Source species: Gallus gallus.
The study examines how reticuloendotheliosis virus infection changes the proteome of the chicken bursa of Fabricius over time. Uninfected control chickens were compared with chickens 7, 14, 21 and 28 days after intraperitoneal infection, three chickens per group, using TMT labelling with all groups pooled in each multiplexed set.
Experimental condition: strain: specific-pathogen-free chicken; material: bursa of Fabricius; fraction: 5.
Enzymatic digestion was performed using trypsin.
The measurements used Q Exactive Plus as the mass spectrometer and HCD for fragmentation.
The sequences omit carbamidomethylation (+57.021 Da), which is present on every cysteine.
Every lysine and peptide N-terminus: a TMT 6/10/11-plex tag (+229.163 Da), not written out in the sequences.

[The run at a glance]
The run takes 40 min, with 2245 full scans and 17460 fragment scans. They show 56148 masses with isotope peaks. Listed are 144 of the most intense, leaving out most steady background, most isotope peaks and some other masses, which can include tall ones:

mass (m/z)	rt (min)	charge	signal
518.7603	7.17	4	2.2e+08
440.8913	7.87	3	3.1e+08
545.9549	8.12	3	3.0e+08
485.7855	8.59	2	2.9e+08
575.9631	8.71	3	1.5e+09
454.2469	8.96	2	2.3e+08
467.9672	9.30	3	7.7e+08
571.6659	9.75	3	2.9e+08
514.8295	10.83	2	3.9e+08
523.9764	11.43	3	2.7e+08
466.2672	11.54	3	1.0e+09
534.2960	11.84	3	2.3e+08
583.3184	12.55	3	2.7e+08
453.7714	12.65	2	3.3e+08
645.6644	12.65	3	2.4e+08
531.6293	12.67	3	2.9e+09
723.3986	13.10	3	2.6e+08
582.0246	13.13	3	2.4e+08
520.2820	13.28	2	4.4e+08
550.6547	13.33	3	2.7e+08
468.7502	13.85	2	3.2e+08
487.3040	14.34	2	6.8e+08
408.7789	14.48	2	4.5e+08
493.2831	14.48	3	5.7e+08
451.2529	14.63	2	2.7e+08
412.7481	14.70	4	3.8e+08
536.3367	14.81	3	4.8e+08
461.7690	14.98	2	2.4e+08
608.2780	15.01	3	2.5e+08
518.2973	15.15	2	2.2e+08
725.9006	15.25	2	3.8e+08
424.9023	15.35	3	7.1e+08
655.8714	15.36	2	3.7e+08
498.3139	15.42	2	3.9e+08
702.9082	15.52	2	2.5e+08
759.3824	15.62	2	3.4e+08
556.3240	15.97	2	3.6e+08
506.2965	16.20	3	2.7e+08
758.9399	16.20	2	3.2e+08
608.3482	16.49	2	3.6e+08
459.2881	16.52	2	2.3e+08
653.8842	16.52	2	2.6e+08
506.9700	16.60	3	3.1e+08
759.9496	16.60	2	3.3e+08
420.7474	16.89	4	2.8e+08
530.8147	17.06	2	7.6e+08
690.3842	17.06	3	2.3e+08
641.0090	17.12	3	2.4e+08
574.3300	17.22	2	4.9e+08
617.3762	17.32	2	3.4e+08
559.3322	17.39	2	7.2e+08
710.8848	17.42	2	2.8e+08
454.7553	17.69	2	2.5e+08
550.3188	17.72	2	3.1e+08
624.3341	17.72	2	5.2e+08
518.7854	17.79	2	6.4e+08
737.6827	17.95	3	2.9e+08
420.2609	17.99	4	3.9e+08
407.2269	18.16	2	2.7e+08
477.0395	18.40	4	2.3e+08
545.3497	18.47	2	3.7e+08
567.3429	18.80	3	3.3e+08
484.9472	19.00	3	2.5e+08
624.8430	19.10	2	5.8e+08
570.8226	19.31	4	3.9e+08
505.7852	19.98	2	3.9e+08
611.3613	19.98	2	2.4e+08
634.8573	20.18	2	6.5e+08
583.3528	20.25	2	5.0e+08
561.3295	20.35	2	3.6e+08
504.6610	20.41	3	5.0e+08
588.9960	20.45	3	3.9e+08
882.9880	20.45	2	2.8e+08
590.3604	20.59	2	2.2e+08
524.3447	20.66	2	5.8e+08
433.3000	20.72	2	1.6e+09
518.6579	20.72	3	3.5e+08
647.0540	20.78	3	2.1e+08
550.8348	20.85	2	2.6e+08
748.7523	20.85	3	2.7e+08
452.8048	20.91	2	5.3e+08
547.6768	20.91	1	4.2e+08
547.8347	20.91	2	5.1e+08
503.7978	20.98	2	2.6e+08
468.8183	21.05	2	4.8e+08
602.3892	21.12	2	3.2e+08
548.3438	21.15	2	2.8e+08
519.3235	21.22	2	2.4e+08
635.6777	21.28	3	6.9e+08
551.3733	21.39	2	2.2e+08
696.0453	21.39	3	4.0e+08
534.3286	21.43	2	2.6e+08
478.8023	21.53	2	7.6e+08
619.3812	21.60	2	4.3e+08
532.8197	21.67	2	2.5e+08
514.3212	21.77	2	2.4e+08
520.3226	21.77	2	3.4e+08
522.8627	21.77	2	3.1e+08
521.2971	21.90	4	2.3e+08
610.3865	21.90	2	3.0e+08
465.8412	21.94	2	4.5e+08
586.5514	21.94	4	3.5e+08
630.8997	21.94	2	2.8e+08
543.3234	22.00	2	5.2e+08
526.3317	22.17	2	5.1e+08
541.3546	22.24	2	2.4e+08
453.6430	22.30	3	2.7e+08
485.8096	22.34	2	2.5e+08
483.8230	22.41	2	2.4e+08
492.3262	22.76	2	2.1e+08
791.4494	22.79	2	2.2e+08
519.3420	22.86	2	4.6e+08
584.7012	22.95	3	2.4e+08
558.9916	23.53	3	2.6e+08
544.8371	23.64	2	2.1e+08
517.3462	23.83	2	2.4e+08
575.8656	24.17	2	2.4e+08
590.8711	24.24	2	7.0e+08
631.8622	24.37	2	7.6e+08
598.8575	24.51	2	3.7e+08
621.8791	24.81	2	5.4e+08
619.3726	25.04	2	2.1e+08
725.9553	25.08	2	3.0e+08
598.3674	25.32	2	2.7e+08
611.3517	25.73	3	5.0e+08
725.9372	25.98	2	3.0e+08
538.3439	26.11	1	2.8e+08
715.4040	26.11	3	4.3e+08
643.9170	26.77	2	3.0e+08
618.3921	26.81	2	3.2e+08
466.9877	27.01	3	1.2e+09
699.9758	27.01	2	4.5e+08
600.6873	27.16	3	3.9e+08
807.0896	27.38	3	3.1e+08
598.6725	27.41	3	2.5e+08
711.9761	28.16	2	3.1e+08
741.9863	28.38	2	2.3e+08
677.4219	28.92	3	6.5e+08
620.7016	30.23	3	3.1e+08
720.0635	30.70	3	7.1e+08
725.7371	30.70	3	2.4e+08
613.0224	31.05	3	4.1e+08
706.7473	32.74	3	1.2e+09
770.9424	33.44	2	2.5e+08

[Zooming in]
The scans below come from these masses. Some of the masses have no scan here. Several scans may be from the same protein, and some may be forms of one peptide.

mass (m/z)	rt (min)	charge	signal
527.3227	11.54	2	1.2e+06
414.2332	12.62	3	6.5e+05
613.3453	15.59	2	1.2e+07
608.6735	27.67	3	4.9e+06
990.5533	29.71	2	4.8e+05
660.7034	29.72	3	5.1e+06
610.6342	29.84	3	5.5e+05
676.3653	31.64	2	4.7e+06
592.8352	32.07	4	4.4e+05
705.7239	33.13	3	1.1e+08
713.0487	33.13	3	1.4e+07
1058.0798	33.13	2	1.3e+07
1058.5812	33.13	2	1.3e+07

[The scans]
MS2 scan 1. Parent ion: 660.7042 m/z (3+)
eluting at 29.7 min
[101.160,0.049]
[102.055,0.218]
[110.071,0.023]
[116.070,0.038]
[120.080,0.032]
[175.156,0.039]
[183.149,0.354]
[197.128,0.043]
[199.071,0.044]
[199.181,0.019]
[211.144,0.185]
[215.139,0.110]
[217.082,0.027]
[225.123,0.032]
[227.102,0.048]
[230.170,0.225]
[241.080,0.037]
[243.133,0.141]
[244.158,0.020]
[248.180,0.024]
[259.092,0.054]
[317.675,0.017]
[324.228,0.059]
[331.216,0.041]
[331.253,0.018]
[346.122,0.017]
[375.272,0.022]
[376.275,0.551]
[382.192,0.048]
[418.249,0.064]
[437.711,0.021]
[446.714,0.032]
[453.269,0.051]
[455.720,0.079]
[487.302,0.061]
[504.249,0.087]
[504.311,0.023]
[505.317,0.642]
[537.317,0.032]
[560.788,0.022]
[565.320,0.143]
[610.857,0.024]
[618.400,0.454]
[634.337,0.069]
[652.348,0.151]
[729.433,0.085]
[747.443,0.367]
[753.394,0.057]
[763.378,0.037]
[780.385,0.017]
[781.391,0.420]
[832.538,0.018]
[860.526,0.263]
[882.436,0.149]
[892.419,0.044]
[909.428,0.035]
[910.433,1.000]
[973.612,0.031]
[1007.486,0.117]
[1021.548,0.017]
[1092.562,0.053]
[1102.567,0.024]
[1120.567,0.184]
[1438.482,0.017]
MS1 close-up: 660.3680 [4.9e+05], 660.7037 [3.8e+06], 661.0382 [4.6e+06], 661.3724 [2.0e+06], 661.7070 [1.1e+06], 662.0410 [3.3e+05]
Sequence: TSFSEEPILELEK
Probability: 99%
Protein: Metabolism of cobalamin associated B (MMAB, A0A8V0ZLS8)
Fragment matches:
- immonium E, 102.055
- immonium F, 120.080
- PI-CO internal, 183.149
- SE-H2O internal, 199.071
- PI internal, 211.144
- LE-CO internal, 215.139
- SE internal, 217.082
- LE-H2O internal, 225.123
- EP internal, 227.102
- whole tag, 230.170
- EE-H2O internal, 241.080
- LE internal, 243.133
- y2-H2O++, 244.158
- EE internal, 259.092
- PIL internal, 324.228
- b1, 331.216
- SEE internal, 346.122
- y1, 376.275
- b2, 418.249
- EPIL internal, 453.269
- y2, 505.317
- a3, 537.317
- b3, 565.320
- y3, 618.400
- b4-H2O, 634.337
- b4, 652.348
- y4-H2O, 729.433
- y4, 747.443
- a5, 753.394
- b5-H2O, 763.378
- b5, 781.391
- y5, 860.526
- a6, 882.436
- b6-H2O, 892.419
- b6, 910.433
- y6, 973.612
- b7, 1007.486
- b8-H2O, 1102.567
- b8, 1120.567

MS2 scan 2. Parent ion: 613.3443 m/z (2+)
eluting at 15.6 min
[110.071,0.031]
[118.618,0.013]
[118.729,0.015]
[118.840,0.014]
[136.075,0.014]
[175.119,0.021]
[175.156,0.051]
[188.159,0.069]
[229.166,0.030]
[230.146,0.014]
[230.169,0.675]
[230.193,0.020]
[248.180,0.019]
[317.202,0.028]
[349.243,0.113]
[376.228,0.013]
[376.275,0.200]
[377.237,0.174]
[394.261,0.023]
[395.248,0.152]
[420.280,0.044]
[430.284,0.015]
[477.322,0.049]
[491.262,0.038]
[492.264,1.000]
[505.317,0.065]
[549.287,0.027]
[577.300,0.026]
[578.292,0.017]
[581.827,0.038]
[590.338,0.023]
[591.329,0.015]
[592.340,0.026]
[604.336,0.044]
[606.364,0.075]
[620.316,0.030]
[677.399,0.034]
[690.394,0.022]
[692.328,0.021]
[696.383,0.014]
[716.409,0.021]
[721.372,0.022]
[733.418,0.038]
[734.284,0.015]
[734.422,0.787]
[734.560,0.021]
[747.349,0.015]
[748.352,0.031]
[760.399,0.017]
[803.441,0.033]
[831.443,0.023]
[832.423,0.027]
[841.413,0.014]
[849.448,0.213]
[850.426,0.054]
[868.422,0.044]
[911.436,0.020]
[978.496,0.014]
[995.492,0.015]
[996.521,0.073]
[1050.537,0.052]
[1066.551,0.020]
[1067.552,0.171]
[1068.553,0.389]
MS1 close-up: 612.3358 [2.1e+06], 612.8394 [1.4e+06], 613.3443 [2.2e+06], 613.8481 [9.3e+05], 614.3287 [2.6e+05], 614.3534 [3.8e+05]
Sequence: FN(deam)GATEK
Probability: 99%
Protein: Ubiquitin carboxyl-terminal hydrolase 39 (USP39, A0A8V0X2A6)
Fragment matches:
- whole tag, 230.169
- a1, 349.243
- y1, 376.275
- b1, 377.237
- b2, 492.264
- y2, 505.317
- b3, 549.287
- prec-H2O++, 604.336
- y3, 606.364
- y4, 677.399
- y5-H2O, 716.409
- b5, 721.372
- y5, 734.422
- y6-H2O, 831.443
- y6-NH3, 832.423
- y6, 849.448

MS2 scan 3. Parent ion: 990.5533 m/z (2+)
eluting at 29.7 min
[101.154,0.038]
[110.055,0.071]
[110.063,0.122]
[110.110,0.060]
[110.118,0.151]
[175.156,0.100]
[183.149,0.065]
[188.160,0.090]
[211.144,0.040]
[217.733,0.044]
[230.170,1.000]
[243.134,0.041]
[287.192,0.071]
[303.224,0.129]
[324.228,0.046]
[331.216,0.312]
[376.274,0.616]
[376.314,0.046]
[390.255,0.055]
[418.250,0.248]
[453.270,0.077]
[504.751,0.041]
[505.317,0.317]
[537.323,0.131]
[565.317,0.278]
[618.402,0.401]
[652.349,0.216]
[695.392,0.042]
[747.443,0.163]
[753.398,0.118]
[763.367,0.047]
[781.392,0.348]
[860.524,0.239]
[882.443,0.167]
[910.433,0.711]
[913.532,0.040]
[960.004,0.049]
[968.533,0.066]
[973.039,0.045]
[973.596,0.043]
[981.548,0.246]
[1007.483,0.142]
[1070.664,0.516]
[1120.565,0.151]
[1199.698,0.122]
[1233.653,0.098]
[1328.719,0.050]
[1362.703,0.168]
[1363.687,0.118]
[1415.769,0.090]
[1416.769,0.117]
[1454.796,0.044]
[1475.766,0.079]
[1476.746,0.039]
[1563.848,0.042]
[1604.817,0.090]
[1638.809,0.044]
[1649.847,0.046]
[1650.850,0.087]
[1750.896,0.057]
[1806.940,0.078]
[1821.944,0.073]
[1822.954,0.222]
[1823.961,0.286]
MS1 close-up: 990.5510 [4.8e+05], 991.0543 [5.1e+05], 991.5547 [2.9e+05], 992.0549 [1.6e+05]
Same neutral mass as scan 1, in a different charge state and at about the same time. Recurring here: that scan's b6, b7, b8, y1, y2, y3, y4 and y5.
Sequence: TSFSEEPILELEK
Probability: 99%
Protein: Metabolism of cobalamin associated B (MMAB, A0A8V0ZLS8)
Fragment matches:
- PI-CO internal, 183.149
- PI internal, 211.144
- whole tag, 230.170
- LE internal, 243.134
- a1, 303.224
- PIL internal, 324.228
- b1, 331.216
- y1, 376.274
- a2, 390.255
- b2, 418.250
- EPIL internal, 453.270
- y2, 505.317
- a3, 537.323
- b3, 565.317
- y3, 618.402
- b4, 652.349
- PILELE internal, 695.392
- y4, 747.443
- a5, 753.398
- b5, 781.392
- y5, 860.524
- a6, 882.443
- b6, 910.433
- prec-H2O++, 981.548
- b7, 1007.483
- y7, 1070.664
- b8, 1120.565
- y8, 1199.698
- b9, 1233.653
- b10, 1362.703
- y10, 1415.769
- y10 isotope, 1416.769
- b11, 1475.766
- b12, 1604.817

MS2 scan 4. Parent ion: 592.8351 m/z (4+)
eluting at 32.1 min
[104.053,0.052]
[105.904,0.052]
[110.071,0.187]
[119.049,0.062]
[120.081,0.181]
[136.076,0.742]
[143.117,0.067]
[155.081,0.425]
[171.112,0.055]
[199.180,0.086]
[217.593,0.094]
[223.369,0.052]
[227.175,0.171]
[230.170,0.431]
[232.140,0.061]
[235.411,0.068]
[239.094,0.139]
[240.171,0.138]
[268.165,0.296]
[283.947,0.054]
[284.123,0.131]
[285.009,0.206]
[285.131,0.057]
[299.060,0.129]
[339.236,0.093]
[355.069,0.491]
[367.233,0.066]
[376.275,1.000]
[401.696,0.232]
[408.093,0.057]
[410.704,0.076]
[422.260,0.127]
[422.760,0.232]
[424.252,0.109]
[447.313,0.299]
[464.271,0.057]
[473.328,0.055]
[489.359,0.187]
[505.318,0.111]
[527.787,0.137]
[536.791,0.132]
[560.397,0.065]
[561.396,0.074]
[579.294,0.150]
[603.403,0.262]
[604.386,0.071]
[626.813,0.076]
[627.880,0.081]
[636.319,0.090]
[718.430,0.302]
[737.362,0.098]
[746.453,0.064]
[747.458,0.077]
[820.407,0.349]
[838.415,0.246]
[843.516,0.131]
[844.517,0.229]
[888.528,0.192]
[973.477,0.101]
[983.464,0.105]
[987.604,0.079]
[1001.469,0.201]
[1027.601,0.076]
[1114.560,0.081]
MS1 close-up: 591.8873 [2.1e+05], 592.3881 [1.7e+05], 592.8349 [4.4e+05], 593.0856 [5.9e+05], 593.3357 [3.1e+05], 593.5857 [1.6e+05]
Sequence: AYDGTTYLPGIVGLN(deam)NIK
Probability: 60%
Competing matches: AYDGTTYLPGIVGLNN(deam)IK (confidence 40%)
Too few site-determining ions to place the modification firmly.
Protein: Ubiquitin carboxyl-terminal hydrolase 39 (USP39, A0A8V0X2A6)
Fragment matches, assuming the first:
- immonium Y, 136.076
- whole tag, 230.170
- LPG internal, 268.165
- PGIV internal, 367.233
- y1, 376.275
- PGIVG internal, 424.252
- b2, 464.271
- y2, 489.359
- b3, 579.294
- y3, 603.403
- y10++, 627.880
- b4, 636.319
- y4, 718.430
- b5, 737.362
- b6-H2O, 820.407
- b6, 838.415
- y6, 888.528
- a7, 973.477
- b7-H2O, 983.464
- y7, 987.604
- b7, 1001.469
- b8, 1114.560

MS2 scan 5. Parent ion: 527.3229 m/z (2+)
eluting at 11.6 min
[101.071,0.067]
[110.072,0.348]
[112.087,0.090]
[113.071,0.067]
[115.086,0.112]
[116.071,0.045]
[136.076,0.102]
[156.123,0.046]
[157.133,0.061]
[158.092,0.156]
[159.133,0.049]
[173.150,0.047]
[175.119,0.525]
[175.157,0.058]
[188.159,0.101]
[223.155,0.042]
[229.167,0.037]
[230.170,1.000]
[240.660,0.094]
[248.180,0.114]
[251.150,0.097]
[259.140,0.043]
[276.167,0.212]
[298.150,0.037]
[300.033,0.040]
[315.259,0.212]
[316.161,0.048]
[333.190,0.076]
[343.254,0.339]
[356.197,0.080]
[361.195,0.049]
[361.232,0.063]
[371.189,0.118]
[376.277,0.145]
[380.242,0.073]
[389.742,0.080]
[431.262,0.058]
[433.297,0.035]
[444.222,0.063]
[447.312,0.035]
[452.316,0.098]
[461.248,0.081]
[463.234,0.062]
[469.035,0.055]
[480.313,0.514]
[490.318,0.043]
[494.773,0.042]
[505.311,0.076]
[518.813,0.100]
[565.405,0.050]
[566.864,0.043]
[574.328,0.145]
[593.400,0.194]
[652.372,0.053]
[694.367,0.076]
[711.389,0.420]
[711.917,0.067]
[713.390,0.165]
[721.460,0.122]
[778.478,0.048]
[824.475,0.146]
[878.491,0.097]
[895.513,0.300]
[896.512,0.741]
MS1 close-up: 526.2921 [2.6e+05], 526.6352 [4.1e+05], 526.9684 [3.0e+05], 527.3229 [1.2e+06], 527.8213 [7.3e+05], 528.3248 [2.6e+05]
Sequence: LHIQGTR
Probability: 99%
Protein: Mitochondrial outer membrane protein SLC25A46 (SLC25A46, Q5ZIG3)
Fragment matches:
- immonium Q, 101.071
- immonium H, 110.072
- immonium R-NH3, 112.087
- y1-NH3, 158.092
- y1, 175.119
- HI-CO internal, 223.155
- whole tag, 230.170
- HI internal, 251.150
- y2-NH3, 259.140
- y2, 276.167
- a1, 315.259
- y3-NH3, 316.161
- y3, 333.190
- b1, 343.254
- y6++, 356.197
- b4++, 361.232
- b5++, 389.742
- b6-H2O++, 431.262
- y4-NH3, 444.222
- a2, 452.316
- y4, 461.248
- b2, 480.313
- prec-NH3++, 518.813
- a3, 565.405
- y5, 574.328
- b3, 593.400
- y6-NH3, 694.367
- y6, 711.389
- b4, 721.460
- b5, 778.478

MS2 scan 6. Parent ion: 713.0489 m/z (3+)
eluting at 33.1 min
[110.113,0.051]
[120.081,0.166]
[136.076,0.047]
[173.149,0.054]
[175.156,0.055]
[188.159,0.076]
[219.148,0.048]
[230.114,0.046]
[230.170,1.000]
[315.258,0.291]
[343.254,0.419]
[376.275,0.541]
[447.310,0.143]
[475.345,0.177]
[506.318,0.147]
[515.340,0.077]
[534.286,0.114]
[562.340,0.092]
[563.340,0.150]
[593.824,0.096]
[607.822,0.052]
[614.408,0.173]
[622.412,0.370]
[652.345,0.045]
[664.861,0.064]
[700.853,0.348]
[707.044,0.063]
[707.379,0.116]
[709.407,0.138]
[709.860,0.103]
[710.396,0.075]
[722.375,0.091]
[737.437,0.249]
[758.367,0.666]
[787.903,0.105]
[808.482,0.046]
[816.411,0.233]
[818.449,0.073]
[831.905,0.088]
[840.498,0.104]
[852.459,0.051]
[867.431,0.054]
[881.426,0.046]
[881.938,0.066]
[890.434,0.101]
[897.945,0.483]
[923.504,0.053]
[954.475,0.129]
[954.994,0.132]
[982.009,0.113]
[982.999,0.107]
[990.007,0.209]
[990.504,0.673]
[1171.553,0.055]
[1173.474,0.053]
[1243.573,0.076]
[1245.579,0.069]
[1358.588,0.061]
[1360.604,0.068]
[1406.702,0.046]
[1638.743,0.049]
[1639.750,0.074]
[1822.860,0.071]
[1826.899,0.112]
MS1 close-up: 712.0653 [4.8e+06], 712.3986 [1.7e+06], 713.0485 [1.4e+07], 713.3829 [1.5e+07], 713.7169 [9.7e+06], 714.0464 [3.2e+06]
Sequence: not identified

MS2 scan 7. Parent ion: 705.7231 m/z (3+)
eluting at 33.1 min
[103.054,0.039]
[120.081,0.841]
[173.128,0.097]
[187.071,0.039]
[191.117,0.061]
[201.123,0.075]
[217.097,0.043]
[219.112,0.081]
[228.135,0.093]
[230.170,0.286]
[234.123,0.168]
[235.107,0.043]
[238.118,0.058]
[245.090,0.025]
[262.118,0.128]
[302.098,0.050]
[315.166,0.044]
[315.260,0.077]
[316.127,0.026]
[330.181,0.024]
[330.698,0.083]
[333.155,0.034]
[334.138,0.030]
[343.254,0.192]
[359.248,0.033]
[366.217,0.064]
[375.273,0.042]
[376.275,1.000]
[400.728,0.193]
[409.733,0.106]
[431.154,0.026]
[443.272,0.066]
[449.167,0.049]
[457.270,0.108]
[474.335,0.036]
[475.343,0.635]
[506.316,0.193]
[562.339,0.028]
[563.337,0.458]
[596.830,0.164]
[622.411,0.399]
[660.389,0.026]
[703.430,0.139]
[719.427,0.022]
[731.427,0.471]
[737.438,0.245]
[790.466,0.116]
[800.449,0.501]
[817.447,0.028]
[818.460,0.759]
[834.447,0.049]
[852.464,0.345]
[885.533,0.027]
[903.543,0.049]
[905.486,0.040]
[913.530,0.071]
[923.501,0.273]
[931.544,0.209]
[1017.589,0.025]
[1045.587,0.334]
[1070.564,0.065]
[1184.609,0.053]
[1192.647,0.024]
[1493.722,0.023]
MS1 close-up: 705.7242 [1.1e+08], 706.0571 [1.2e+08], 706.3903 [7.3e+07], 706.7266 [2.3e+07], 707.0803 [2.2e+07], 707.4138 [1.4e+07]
Sequence: LYGPASINFADDFVK
Probability: 99%
Protein: Serpin H1 (SERPINH1, P13731)
Fragment matches:
- immonium F, 120.081
- SI-CO internal, 173.128
- AD internal, 187.071
- FA-CO internal, 191.117
- SI internal, 201.123
- FA internal, 219.112
- IN internal, 228.135
- whole tag, 230.170
- NF-CO internal, 234.123
- NF internal, 262.118
- ADD internal, 302.098
- SIN internal, 315.166
- a1, 315.260
- NFA internal, 333.155
- FAD internal, 334.138
- b1, 343.254
- y1-NH3, 359.248
- y1, 376.275
- FADD internal, 449.167
- y2, 475.343
- b2, 506.316
- b3, 563.337
- y3, 622.411
- b4, 660.389
- a5, 703.430
- y4-H2O, 719.427
- b5, 731.427
- y4, 737.438
- a6, 790.466
- b6-H2O, 800.449
- b6, 818.460
- y5-H2O, 834.447
- y5, 852.464
- a7, 903.543
- y6-H2O, 905.486
- b7-H2O, 913.530
- y6, 923.501
- b7, 931.544
- a8, 1017.589
- b8, 1045.587
- y7, 1070.564
- y8, 1184.609
- b9, 1192.647

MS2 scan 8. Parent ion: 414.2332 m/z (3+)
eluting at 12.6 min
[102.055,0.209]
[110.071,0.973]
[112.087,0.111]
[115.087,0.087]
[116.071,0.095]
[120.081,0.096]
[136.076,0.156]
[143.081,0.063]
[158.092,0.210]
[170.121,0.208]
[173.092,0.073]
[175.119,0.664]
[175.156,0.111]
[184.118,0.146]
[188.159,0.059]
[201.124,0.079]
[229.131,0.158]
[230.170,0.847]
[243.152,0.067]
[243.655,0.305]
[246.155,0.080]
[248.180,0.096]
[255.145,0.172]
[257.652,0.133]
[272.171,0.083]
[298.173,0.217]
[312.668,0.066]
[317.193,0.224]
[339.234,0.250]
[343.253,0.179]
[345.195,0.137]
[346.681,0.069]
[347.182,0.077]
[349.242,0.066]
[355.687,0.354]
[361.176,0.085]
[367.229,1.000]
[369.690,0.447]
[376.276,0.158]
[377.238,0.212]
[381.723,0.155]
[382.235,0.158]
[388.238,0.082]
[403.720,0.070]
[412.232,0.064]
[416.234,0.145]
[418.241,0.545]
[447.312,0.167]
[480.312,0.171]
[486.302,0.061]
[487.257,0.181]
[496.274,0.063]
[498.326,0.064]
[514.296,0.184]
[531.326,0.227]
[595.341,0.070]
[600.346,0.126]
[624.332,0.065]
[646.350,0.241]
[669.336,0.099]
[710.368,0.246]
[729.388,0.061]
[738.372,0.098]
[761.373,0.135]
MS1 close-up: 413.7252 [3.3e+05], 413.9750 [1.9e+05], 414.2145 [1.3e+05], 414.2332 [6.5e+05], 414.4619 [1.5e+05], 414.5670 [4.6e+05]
Sequence: HLN(deam)DITAAR
Probability: 99%
Protein: DNA-directed RNA polymerase II subunit GRINL1A (A0A8V0ZKV7)
Fragment matches:
- immonium H, 110.071
- immonium R-NH3, 112.087
- AA-CO internal, 115.087
- AA internal, 143.081
- y1-NH3, 158.092
- TA internal, 173.092
- y1, 175.119
- b1++, 184.118
- y2-NH3, 229.131
- whole tag, 230.170
- y2, 246.155
- y5-NH3++, 257.652
- b3++, 298.173
- y3, 317.193
- a1, 339.234
- b4-H2O++, 346.681
- b4++, 355.687
- b1, 367.229
- b5-NH3++, 403.720
- b5++, 412.232
- y4, 418.241
- b2, 480.312
- y5-NH3, 514.296
- y5, 531.326
- b3, 595.341
- y6, 646.350
- b4, 710.368
- y7, 761.373

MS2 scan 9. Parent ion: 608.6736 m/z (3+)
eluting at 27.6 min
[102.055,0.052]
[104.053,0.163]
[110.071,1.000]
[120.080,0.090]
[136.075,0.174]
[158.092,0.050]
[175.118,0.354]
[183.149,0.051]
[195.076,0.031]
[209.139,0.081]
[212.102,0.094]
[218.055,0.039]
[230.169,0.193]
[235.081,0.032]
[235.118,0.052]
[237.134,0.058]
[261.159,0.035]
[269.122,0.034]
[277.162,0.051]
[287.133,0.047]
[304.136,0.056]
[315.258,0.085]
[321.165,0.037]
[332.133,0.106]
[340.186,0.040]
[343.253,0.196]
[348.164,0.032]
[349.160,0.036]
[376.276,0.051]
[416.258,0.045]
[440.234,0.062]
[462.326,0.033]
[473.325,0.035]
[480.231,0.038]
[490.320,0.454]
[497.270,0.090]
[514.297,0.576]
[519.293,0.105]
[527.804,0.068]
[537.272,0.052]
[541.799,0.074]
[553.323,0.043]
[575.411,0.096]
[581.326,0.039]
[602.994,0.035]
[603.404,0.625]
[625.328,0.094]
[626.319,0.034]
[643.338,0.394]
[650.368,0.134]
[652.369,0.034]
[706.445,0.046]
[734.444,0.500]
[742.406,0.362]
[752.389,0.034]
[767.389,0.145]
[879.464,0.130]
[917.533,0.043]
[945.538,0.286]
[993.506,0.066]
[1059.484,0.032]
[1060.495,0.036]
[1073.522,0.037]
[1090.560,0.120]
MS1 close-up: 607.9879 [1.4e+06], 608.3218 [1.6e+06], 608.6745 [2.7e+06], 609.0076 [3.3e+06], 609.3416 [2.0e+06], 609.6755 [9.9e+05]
Sequence: IFIMPNHVEPLER
Probability: 99%
Protein: Serpin H1 (SERPINH1, P13731)
Fragment matches:
- immonium E, 102.055
- immonium M, 104.053
- immonium H, 110.071
- immonium F, 120.080
- y1-NH3, 158.092
- y1, 175.118
- HV-CO internal, 209.139
- PN internal, 212.102
- whole tag, 230.169
- HV internal, 237.134
- FI internal, 261.159
- y2-NH3, 287.133
- a1, 315.258
- EPL internal, 340.186
- b1, 343.253
- PNH internal, 349.160
- y7++, 440.234
- a2, 462.326
- b2, 490.320
- y4-NH3, 497.270
- y4, 514.297
- y9-NH3++, 537.272
- b7++, 541.799
- a3, 575.411
- prec-NH3+++, 602.994
- b3, 603.404
- y5-H2O, 625.328
- y5, 643.338
- a4, 706.445
- b4, 734.444
- y6, 742.406
- y7, 879.464
- b6, 945.538
- y8, 993.506
- y9, 1090.560

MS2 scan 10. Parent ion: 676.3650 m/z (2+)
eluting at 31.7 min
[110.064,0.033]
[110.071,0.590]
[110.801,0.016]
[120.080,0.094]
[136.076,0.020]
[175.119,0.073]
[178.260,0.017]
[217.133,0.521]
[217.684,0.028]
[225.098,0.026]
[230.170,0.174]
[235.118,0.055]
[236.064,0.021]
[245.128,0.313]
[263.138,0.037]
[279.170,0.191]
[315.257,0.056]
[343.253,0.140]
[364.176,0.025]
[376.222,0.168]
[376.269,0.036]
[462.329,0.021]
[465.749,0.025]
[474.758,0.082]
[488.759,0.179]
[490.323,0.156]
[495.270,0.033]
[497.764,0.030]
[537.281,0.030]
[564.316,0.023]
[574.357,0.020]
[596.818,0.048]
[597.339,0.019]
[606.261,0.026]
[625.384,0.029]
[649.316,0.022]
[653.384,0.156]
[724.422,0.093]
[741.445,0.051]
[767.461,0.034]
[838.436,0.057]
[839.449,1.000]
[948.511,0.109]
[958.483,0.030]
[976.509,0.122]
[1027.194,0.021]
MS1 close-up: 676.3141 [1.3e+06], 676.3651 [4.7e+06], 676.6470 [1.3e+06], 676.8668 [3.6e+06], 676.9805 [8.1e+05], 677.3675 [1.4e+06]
Sequence: LFYADHPFI
Probability: 99%
Protein: Serpin H1 (SERPINH1, P13731)
Fragment matches:
- immonium H, 110.071
- immonium F, 120.080
- immonium Y, 136.076
- PF-CO internal, 217.133
- whole tag, 230.170
- HP internal, 235.118
- PF internal, 245.128
- y2, 279.170
- a1, 315.257
- b1, 343.253
- y3, 376.222
- a2, 462.329
- b6++, 488.759
- b2, 490.323
- y4-H2O, 495.270
- b7++, 537.281
- a3, 625.384
- b3, 653.384
- b4, 724.422
- b5, 839.449
- a6, 948.511
- b6, 976.509

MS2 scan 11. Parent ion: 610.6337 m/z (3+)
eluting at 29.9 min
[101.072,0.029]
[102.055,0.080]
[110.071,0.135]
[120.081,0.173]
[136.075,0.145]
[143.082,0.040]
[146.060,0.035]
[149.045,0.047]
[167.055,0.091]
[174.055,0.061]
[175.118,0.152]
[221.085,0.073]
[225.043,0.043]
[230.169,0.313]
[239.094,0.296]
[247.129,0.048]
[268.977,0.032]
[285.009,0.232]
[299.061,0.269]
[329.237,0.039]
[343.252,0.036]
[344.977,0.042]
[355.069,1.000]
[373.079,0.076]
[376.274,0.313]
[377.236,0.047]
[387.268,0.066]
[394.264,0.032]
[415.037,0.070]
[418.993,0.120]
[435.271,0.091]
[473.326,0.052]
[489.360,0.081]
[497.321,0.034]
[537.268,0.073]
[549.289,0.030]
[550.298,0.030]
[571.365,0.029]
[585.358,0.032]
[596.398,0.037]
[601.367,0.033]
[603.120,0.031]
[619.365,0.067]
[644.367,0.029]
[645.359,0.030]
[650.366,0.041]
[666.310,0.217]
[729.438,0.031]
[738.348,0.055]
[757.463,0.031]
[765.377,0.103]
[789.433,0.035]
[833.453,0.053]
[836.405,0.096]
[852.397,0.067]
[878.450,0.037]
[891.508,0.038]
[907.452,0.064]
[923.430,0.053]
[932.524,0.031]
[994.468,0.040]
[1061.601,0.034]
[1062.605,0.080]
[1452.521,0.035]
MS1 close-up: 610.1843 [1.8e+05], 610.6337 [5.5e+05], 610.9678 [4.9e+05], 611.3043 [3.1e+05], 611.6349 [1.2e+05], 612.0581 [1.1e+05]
Sequence: FCEVAAANGMDIFR
Probability: 99%
Protein: Pyruvate carboxylase (PYC, Q8JHF6)
Fragment matches:
- immonium E, 102.055
- immonium F, 120.081
- y1, 175.118
- whole tag, 230.169
- b1, 377.236
- y3, 435.271
- b2, 537.268
- y4, 550.298
- b3, 666.310
- y6, 738.348
- b4, 765.377
- b5, 836.405
- y7, 852.397
- b6, 907.452
- y8, 923.430
- y9, 994.468

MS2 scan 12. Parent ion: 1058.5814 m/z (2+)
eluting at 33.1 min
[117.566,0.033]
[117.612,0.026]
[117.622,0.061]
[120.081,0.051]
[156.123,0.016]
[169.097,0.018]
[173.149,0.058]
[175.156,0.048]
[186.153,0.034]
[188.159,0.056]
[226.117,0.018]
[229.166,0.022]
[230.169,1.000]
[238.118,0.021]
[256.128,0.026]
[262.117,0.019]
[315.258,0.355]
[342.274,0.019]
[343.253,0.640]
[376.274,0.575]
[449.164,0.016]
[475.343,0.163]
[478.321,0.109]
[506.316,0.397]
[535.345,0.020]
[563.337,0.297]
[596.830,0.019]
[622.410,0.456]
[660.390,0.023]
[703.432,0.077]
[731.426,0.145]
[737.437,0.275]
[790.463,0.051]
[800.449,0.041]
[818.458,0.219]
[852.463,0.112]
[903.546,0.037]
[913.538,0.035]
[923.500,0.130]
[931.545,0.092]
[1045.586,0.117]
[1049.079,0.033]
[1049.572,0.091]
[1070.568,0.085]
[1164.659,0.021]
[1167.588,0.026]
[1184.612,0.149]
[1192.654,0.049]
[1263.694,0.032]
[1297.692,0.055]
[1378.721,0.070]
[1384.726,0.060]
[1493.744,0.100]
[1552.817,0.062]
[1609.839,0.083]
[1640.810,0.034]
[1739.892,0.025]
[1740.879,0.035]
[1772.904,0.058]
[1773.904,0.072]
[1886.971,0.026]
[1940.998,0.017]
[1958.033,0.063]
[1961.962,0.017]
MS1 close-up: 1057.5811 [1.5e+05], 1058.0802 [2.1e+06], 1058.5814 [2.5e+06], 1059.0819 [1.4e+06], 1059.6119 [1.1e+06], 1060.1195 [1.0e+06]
Sequence: LYGPASINFADDFVK via the M+1 peak
Probability: 99%
Protein: Serpin H1 (SERPINH1, P13731)
Fragment matches:
- immonium F, 120.081
- PA internal, 169.097
- GPA internal, 226.117
- whole tag, 230.169
- PAS-H2O internal, 238.118
- PAS internal, 256.128
- NF internal, 262.117
- a1, 315.258
- b1, 343.253
- y1, 376.274
- FADD internal, 449.164
- y2, 475.343
- a2, 478.321
- b2, 506.316
- a3, 535.345
- b3, 563.337
- y3, 622.410
- b4, 660.390
- a5, 703.432
- b5, 731.426
- y4, 737.437
- a6, 790.463
- b6-H2O, 800.449
- b6, 818.458
- y5, 852.463
- a7, 903.546
- b7-H2O, 913.538
- y6, 923.500
- b7, 931.545
- b8, 1045.586
- prec-H2O++, 1049.079
- prec-NH3++, 1049.572
- y7, 1070.568
- a9, 1164.659
- y8-NH3, 1167.588
- y8, 1184.612
- b9, 1192.654
- b10, 1263.694
- y9, 1297.692
- b11, 1378.721
- y10, 1384.726
- b12, 1493.744
- y12, 1552.817
- y13, 1609.839
- b13, 1640.810
- b14, 1739.892
- y14, 1772.904
- y14 isotope, 1773.904

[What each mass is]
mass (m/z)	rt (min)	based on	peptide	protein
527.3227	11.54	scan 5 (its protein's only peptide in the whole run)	LHIQGTR	SLC25A46 (rests on one peptide)
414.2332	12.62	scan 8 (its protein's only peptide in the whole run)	HLN(deam)DITAAR	DNA-directed RNA polymerase II subunit GRINL1A (A0A8V0ZKV7) (rests on one peptide)
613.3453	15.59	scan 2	FN(deam)GATEK	USP39
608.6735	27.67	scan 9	IFIMPNHVEPLER	SERPINH1
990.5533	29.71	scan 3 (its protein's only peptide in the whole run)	TSFSEEPILELEK	MMAB (rests on one peptide)
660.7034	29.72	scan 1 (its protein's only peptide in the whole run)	TSFSEEPILELEK	MMAB (rests on one peptide)
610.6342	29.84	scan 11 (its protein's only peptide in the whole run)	FCEVAAANGMDIFR	PYC (rests on one peptide)
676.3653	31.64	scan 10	LFYADHPFI	SERPINH1
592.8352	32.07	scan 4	AYDGTTYLPGIVGLN(deam)NIK (site uncertain)	USP39
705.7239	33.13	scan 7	LYGPASINFADDFVK	SERPINH1
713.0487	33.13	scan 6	unlabelled	-
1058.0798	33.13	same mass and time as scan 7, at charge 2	LYGPASINFADDFVK	SERPINH1
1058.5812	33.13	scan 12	LYGPASINFADDFVK via the M+1 peak	SERPINH1

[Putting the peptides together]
- Scans 2 and 4: 2 peptides of Ubiquitin carboxyl-terminal hydrolase 39 (USP39, A0A8V0X2A6). These scans cover residues 265-282 and 473-479 of its 616 residues.
- Scans 7, 9, 10 and 12: 3 peptides of Serpin H1 (SERPINH1, P13731). These scans cover residues 121-135, 255-267 and 368-376 of its 405 residues.